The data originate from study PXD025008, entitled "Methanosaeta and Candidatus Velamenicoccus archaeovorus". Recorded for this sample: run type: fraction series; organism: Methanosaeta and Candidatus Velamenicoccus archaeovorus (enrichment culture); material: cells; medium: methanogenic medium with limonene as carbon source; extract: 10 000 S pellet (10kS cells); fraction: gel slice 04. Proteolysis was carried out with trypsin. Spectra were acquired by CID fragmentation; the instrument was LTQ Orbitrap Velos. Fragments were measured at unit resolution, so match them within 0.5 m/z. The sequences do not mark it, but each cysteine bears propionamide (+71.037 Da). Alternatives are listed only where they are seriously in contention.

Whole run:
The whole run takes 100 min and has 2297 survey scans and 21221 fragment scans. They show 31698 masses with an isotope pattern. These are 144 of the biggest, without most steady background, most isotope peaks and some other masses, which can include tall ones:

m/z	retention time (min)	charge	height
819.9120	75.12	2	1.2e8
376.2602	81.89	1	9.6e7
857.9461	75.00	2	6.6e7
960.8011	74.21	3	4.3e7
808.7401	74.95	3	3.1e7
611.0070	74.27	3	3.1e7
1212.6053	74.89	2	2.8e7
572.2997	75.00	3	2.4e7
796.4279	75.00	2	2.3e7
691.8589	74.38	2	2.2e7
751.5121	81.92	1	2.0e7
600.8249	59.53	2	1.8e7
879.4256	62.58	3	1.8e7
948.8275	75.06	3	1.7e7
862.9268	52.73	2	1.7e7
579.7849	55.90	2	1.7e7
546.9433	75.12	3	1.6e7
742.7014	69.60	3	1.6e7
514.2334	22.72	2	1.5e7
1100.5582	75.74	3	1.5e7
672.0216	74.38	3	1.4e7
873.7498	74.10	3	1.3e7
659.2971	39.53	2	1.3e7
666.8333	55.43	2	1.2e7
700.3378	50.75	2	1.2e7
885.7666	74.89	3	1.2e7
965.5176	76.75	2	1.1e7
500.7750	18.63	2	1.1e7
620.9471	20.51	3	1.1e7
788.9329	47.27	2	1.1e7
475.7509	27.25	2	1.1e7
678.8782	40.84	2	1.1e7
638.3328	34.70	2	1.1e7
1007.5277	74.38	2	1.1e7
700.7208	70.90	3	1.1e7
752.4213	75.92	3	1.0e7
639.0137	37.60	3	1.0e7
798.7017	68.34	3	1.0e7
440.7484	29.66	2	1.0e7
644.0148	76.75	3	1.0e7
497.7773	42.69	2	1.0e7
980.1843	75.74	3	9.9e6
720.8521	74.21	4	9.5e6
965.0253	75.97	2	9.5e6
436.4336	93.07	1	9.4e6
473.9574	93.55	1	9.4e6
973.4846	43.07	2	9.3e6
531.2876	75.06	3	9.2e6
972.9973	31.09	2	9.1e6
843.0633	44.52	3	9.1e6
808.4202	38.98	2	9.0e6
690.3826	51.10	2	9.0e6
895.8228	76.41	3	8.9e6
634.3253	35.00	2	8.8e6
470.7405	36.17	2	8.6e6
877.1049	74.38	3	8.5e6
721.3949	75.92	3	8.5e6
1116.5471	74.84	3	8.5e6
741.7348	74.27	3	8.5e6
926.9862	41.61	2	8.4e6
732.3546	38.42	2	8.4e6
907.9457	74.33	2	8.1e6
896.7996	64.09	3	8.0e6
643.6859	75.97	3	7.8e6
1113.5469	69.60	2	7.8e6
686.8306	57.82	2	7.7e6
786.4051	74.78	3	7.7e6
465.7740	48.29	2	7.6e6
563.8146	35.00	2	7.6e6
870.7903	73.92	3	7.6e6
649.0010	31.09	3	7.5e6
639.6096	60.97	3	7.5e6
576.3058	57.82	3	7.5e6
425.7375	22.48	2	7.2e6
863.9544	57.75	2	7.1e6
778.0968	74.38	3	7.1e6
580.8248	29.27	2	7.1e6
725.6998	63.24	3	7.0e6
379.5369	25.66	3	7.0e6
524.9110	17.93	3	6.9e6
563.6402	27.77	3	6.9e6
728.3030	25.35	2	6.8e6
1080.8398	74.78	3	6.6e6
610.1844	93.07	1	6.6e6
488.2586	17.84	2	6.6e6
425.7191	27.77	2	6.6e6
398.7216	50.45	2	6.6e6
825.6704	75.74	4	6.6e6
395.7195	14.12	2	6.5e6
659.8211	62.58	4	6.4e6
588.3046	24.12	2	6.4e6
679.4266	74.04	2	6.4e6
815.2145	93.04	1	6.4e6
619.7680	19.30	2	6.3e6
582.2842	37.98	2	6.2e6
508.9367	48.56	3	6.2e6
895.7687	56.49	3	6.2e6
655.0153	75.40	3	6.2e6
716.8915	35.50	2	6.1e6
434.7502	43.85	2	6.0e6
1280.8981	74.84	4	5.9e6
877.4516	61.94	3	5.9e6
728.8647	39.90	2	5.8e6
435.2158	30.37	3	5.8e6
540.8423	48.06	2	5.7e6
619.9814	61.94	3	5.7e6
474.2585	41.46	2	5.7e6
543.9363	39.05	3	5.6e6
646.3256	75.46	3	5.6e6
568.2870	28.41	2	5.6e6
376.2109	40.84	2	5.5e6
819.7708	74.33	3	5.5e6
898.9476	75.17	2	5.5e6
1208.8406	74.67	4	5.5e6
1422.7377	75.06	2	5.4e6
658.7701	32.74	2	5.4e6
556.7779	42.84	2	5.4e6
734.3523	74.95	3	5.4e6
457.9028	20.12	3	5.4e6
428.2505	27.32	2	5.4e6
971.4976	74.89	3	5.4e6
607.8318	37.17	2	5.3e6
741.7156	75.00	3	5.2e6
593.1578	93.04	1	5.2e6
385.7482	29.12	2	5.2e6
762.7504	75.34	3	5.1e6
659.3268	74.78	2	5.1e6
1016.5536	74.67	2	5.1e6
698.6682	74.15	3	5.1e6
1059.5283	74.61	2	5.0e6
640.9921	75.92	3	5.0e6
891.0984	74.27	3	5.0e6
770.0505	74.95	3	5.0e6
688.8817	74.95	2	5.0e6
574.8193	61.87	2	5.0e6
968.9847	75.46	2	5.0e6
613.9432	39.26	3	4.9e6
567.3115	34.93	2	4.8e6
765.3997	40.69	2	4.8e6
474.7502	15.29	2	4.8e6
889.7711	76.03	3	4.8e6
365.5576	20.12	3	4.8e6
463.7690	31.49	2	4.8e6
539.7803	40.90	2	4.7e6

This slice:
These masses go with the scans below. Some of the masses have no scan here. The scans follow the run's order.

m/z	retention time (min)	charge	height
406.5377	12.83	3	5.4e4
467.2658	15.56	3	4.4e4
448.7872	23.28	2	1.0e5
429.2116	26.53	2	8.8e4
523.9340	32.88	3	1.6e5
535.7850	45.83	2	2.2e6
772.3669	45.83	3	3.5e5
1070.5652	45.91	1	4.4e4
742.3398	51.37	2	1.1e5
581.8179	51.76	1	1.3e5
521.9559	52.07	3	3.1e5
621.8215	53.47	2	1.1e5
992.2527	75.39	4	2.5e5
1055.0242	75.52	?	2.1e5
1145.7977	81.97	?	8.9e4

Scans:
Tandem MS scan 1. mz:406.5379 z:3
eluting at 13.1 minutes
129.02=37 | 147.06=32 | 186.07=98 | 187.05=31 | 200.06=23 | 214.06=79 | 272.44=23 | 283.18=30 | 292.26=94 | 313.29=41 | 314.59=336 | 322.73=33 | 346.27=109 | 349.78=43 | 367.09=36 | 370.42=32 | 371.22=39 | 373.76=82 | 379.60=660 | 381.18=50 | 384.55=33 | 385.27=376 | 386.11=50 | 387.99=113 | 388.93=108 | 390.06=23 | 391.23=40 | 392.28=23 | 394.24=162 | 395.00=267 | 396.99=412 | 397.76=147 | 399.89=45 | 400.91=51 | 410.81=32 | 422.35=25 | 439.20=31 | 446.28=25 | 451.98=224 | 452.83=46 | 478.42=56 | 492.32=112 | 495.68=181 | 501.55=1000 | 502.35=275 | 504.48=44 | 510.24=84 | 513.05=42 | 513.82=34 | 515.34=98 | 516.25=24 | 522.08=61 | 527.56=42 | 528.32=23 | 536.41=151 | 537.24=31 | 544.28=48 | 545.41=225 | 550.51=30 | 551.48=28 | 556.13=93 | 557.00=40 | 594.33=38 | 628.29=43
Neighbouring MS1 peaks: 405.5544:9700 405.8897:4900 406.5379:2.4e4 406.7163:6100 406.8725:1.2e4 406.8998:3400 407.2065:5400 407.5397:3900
Top hit: unassigned

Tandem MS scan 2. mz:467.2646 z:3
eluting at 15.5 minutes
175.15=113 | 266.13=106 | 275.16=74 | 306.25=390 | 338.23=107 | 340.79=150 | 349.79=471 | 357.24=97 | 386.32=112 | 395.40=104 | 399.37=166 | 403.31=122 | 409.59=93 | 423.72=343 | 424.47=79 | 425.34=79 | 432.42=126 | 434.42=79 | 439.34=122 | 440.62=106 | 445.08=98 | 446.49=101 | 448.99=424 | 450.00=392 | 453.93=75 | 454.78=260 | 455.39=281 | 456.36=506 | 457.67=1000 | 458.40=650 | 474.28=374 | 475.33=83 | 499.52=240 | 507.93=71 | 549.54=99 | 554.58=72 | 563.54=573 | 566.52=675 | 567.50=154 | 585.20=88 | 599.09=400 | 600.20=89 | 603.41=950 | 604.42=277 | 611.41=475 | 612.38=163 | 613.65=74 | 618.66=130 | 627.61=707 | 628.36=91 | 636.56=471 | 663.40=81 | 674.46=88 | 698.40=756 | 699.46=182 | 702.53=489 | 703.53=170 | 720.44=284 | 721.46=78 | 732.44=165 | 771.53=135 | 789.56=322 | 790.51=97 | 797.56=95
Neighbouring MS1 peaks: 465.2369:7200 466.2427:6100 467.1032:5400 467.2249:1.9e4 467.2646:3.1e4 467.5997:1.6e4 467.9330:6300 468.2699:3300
Top hit: RTVVFVSHAQAGK
Est. probability: 99%
Labelled peaks: 275.16 y3, 306.25 y6^2, 349.79 y7^2, 357.24 b3, 386.32 b7-18^2 or y4-17, 395.40 b7^2, 399.37 y8^2, 403.31 y4, 439.34 b4-17, 454.78 b8-18^2, 456.36 b4, 474.28 y5, 475.33 y5 M+1, 499.52 b9^2, 554.58 b10-18^2, 563.54 b10^2, 599.09 b11^2, 603.41 b5, 604.42 b5 M+1, 611.41 y6, 612.38 y6 M+1, 627.61 b12^2, 698.40 y7, 699.46 y7 M+1, 702.53 b6, 703.53 b6 M+1, 771.53 b7-18, 789.56 b7, 790.51 b7 M+1, 797.56 y8

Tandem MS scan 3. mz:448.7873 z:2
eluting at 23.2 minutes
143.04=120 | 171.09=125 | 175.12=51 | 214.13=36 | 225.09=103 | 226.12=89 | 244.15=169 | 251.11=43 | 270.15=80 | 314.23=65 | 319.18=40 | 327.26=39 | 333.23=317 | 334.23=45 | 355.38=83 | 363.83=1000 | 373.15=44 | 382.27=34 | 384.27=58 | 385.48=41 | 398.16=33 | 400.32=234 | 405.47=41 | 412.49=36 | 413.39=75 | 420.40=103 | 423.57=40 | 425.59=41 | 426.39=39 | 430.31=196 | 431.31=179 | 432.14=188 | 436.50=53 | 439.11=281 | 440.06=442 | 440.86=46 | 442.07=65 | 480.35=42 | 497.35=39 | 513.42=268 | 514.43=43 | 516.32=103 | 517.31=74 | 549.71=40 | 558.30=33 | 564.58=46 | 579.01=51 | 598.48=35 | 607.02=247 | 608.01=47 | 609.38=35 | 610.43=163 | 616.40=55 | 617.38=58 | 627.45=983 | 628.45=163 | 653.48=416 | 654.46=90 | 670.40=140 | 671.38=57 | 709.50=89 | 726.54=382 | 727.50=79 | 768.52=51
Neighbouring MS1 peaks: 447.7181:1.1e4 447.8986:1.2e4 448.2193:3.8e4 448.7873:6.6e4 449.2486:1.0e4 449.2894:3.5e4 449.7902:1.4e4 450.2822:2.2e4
Top hit: GLVNLRPK
Est. probability: 99%
Labelled peaks: 143.04 a2, 171.09 b2, 244.15 y2, 270.15 b3, 314.23 y5^2, 363.83 y6^2, 382.27 y3-18, 384.27 b4, 400.32 y3, 420.40 y7^2, 440.06 parent-18^2, 480.35 b5-17, 497.35 b5, 513.42 y4, 514.43 y4 M+1, 610.43 y5-17, 627.45 y5, 628.45 y5 M+1, 653.48 b6, 654.46 b6 M+1, 709.50 y6-17, 726.54 y6, 727.50 y6 M+1

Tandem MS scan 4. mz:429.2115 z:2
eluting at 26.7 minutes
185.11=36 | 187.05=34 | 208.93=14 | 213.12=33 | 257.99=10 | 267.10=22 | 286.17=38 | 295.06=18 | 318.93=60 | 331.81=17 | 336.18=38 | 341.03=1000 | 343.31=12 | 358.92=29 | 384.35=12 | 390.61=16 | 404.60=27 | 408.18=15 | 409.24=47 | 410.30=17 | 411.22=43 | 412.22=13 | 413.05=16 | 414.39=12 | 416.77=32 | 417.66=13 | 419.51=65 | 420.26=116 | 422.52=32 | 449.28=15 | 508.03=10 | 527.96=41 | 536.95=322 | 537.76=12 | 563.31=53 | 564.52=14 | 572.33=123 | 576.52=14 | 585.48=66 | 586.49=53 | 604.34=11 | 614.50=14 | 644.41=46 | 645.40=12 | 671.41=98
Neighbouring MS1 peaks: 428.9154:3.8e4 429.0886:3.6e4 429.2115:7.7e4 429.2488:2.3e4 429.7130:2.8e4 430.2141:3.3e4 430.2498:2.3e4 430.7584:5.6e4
Top hit: GEVYFSR
Est. probability: 80%
Other candidates: something else (prob. 20%)
Labelled peaks: 187.05 b2, 286.17 b3, 336.18 y5^2, 409.24 y3, 410.30 y3 M+1, 420.26 parent-18^2, 572.33 y4, 671.41 y5

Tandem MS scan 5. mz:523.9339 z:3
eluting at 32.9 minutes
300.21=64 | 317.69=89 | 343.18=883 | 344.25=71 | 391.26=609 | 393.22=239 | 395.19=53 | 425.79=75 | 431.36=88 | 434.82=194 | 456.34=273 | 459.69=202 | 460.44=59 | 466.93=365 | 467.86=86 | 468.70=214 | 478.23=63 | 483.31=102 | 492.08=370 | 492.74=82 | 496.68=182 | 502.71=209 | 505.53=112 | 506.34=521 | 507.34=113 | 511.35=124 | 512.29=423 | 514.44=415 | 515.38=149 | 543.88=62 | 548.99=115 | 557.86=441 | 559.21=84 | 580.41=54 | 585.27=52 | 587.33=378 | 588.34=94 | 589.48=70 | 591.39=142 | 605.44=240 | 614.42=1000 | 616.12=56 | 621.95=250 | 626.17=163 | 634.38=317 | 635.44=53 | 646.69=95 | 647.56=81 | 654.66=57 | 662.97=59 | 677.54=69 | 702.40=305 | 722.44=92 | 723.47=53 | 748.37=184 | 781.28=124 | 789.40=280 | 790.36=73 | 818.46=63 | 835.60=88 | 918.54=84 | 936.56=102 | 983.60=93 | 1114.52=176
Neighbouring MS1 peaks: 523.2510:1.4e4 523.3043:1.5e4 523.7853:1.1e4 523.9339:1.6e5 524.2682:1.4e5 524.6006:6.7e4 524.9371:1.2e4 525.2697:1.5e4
Top hit: unidentified

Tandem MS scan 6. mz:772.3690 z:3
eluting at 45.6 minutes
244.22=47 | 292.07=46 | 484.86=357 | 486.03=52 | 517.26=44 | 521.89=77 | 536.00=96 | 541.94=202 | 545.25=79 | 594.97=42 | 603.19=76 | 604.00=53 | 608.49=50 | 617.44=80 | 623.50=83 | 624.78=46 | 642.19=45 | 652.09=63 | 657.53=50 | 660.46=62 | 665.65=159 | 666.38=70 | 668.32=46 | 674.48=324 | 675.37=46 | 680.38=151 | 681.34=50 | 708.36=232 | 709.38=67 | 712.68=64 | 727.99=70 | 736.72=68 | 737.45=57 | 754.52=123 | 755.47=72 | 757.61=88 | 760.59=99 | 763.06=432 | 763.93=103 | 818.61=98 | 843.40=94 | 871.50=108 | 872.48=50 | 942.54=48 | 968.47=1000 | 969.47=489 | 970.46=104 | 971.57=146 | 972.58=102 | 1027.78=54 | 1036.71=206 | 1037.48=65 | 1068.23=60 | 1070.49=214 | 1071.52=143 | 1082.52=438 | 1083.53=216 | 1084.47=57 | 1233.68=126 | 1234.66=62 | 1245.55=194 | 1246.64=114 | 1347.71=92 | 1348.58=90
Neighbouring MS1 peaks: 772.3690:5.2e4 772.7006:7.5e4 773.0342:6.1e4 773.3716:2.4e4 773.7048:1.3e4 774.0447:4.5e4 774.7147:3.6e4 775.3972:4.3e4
Top hit: YKSDSVYQVYNPYYTAEPK
Est. probability: 99%
Labelled peaks: 244.22 y2, 292.07 b2, 484.86 y8^2, 536.00 b9^2, 541.94 y9^2, 545.25 y5, 608.49 b10-18^2, 617.44 b10^2, 623.50 y10^2, 674.48 b11^2, 680.38 b6, 681.34 b6 M+1, 708.36 y6, 709.38 y6 M+1, 727.99 y12-18^2, 818.61 y13^2, 843.40 b7, 871.50 y7, 872.48 y7 M+1, 968.47 y8, 969.47 y8 M+1, 971.57 b8, 972.58 b8 M+1, 1036.71 b17^2, 1070.49 b9, 1071.52 b9 M+1, 1082.52 y9, 1083.53 y9 M+1, 1233.68 b10, 1234.66 b10 M+1, 1245.55 y10, 1246.64 y10 M+1, 1347.71 b11, 1348.58 b11 M+1

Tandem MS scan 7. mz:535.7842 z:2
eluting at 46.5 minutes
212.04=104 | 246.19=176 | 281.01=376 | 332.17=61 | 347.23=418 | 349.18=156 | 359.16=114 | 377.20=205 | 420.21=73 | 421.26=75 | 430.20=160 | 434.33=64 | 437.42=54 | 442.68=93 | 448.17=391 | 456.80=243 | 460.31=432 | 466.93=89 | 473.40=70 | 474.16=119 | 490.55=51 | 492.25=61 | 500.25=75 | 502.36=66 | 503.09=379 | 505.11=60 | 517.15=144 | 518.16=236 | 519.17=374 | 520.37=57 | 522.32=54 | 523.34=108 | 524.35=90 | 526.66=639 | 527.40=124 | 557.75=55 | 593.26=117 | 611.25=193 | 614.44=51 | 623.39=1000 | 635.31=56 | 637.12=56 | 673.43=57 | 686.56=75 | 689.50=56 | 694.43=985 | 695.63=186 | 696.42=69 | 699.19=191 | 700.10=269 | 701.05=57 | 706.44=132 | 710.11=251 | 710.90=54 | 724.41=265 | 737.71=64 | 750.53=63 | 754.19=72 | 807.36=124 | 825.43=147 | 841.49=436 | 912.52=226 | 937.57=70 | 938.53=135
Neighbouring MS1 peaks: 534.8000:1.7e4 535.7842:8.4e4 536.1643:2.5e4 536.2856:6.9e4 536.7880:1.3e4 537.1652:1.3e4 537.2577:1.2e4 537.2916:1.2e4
Top hit: ASAFAYLTAR
Est. probability: 99%
Labelled peaks: 212.04 b3-18, 246.19 y2, 347.23 y3, 349.18 a4, 359.16 b4-18, 377.20 b4, 420.21 a5, 421.26 y7^2, 430.20 b5-18, 448.17 b5, 456.80 y8^2, 460.31 y4, 500.25 y9^2, 526.66 parent-18^2, 593.26 b6-18, 611.25 b6, 623.39 y5, 694.43 y6, 695.63 y6 M+1, 706.44 b7-18, 724.41 b7, 807.36 b8-18, 825.43 b8, 841.49 y7, 912.52 y8

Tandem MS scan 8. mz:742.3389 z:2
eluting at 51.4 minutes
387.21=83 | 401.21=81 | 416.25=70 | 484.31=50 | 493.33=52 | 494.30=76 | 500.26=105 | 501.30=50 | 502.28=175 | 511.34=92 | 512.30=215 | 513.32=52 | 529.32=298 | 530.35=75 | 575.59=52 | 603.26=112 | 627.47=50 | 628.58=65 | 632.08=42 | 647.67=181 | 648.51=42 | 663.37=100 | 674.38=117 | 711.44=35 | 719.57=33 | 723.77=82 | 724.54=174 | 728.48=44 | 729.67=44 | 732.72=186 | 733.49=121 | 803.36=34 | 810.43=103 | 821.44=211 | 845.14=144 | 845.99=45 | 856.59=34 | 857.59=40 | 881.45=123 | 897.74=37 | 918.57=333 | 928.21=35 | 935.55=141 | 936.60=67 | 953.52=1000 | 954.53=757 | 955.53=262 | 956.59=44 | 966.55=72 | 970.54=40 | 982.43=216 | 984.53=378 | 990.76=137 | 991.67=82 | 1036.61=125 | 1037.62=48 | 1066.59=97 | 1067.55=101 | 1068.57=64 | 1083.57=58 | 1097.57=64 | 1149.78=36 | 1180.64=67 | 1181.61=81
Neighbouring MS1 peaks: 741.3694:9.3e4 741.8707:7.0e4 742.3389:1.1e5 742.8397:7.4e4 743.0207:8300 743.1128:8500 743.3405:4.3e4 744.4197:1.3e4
Top hit: DVDAVYFATDPDR
Est. probability: 99%
Labelled peaks: 387.21 y3, 401.21 b4, 484.31 y4-18, 500.26 b5, 502.28 y4, 603.26 y5, 663.37 b6, 674.38 y6, 803.36 y7-18, 810.43 b7, 821.44 y7, 881.45 b8, 966.55 y8-18, 982.43 b9, 984.53 y8, 1083.57 y9, 1097.57 b10

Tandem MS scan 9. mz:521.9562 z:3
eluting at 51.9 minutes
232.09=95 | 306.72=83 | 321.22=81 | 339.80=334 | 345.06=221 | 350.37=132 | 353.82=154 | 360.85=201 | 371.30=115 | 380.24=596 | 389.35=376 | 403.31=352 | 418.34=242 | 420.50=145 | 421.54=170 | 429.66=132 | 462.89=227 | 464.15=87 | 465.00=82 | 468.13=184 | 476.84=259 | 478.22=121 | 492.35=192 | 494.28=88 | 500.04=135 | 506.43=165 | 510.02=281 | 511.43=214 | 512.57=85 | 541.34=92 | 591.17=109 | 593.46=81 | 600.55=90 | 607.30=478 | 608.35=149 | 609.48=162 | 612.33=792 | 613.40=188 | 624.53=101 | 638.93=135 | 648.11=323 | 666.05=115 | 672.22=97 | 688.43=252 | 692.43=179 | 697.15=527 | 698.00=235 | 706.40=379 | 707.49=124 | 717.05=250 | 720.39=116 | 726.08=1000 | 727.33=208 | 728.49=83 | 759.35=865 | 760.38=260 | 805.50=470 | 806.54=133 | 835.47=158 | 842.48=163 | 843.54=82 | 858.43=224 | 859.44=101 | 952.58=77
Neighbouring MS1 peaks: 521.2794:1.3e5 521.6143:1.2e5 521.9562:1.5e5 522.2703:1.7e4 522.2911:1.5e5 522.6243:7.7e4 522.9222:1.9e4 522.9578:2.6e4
Top hit: LGVIHSVVFSGFSSK
Est. probability: 99%
Labelled peaks: 321.22 y3, 353.82 b7^2, 380.24 y7^2, 403.31 b8^2, 429.66 y8^2, 476.84 b9^2, 492.35 a5, 511.43 b10-18^2, 607.30 b6, 608.35 b6 M+1, 612.33 y6, 613.40 y6 M+1, 648.11 y12^2, 666.05 b13^2, 688.43 b7-18 or y13-18^2, 697.15 y13^2, 706.40 b7, 707.49 b7 M+1, 726.08 y14^2, 759.35 y7, 760.38 y7 M+1, 805.50 b8, 806.54 b8 M+1, 858.43 y8, 859.44 y8 M+1, 952.58 b9

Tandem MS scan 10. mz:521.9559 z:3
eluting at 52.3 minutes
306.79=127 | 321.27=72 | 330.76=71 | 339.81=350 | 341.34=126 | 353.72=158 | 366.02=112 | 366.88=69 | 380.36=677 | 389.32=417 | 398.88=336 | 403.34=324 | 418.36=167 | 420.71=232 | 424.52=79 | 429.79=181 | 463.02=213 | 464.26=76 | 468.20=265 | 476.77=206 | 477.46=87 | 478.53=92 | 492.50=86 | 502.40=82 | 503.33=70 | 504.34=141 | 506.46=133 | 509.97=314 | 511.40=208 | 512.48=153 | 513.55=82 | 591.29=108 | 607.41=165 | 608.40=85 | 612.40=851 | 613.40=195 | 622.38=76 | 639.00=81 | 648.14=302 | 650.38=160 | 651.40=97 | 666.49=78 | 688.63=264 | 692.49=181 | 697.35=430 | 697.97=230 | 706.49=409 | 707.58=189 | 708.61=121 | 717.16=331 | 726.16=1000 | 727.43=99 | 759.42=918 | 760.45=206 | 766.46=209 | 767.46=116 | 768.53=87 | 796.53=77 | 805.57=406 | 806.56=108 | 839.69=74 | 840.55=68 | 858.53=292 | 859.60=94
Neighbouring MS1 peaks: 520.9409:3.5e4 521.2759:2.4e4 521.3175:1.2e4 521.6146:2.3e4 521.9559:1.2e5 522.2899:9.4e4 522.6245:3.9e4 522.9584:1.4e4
The same precursor as scan 9 and at about the same time. The peaks in common include scan 9's y6, y7, y7^2, y8, y8^2, y12^2, y13^2 and y14^2.
Top hit: LGVIHSVVFSGFSSK
Est. probability: 99%
Labelled peaks: 321.27 y3, 353.72 b7^2, 380.36 y7^2, 403.34 b8^2, 429.79 y8^2, 468.20 y4, 476.77 b9^2, 502.40 b5-18, 511.40 b10-18^2, 591.29 y11^2, 607.41 b6, 608.40 b6 M+1, 612.40 y6, 613.40 y6 M+1, 622.38 b12^2, 648.14 y12^2, 697.35 y13^2, 706.49 b7, 707.58 b7 M+1, 726.16 y14^2, 759.42 y7, 760.45 y7 M+1, 805.57 b8, 806.56 b8 M+1, 858.53 y8, 859.60 y8 M+1

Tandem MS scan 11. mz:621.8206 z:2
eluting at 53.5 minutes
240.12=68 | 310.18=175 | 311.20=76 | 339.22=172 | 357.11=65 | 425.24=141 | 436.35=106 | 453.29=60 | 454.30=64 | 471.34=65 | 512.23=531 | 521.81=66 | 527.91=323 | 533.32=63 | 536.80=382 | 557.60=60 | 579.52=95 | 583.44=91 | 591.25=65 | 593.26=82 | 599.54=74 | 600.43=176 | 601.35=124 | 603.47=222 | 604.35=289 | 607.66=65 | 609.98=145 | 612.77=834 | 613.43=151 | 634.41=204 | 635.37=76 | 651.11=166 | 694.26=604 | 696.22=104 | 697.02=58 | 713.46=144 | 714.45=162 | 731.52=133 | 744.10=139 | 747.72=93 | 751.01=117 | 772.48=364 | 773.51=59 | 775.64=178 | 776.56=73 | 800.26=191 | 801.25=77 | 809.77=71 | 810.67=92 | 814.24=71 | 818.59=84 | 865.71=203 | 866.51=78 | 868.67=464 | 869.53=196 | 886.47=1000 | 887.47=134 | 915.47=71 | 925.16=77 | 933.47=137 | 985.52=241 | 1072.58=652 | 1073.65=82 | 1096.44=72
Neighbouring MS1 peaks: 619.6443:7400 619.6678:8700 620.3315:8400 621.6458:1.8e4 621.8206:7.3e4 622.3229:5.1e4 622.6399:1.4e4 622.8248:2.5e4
Top hit: GLSVNFISDYK
Est. probability: 99%
Labelled peaks: 240.12 b3-18, 310.18 y2, 339.22 b4-18, 357.11 b4, 425.24 y3, 453.29 b5-18, 454.30 b5-17, 471.34 b5, 512.23 y4, 527.91 y9-18^2, 536.80 y9^2, 593.26 y10^2, 600.43 b6-18, 612.77 parent-18^2, 713.46 b7-18, 714.45 b7-17, 731.52 b7, 772.48 y6, 773.51 y6 M+1, 818.59 b8, 886.47 y7, 887.47 y7 M+1, 915.47 b9-18, 933.47 b9, 985.52 y8, 1072.58 y9, 1073.65 y9 M+1, 1096.44 b10

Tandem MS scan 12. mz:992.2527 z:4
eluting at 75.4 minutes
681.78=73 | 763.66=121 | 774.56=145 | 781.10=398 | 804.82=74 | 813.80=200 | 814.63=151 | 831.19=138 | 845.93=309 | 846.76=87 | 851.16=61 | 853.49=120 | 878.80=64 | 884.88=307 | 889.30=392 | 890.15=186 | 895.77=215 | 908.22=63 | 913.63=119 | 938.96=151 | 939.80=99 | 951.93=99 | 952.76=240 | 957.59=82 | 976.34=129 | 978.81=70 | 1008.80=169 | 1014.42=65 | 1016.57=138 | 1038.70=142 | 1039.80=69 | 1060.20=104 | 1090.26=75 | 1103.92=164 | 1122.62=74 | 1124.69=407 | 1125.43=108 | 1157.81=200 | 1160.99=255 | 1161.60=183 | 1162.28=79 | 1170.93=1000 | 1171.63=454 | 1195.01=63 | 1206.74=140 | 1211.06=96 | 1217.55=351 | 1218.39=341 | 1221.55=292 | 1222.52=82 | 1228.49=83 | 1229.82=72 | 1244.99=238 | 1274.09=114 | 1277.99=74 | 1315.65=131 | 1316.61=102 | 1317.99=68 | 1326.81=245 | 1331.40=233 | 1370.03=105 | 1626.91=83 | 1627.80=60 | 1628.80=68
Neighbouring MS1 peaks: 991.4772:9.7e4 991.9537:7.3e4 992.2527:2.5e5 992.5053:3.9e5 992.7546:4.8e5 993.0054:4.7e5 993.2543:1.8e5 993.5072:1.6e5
Top hit: FSDFVTRYPDSPLTPNIILELGQSYVSLHDDLSAR
Est. probability: 99%
Labelled peaks: 681.78 y12^2, 763.66 b13^2, 774.56 y14^2, 781.10 y21^3, 831.19 y15^2, 853.49 b7, 884.88 y24^3, 913.63 y25^3, 951.93 y17^2 or y26^3, 976.34 b17^2, 1008.80 y18^2, 1016.57 b8, 1038.70 y28^3, 1124.69 y30^3, 1170.93 y21^2, 1221.55 y22^2, 1228.49 b10, 1229.82 b22-18^2, 1244.99 y33^3, 1277.99 y23^2, 1315.65 b11, 1316.61 b11 M+1, 1370.03 y25^2

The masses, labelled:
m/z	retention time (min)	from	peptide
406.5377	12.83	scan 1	no label
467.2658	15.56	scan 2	RTVVFVSHAQAGK
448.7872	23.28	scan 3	GLVNLRPK
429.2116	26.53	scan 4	GEVYFSR (uncertain)
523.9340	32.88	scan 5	no label
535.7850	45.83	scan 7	ASAFAYLTAR
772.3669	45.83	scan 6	YKSDSVYQVYNPYYTAEPK
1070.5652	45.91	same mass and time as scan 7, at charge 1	ASAFAYLTAR
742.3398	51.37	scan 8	DVDAVYFATDPDR
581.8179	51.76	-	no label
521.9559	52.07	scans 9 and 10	LGVIHSVVFSGFSSK
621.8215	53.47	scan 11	GLSVNFISDYK
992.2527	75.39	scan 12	FSDFVTRYPDSPLTPNIILELGQSYVSLHDDLSAR
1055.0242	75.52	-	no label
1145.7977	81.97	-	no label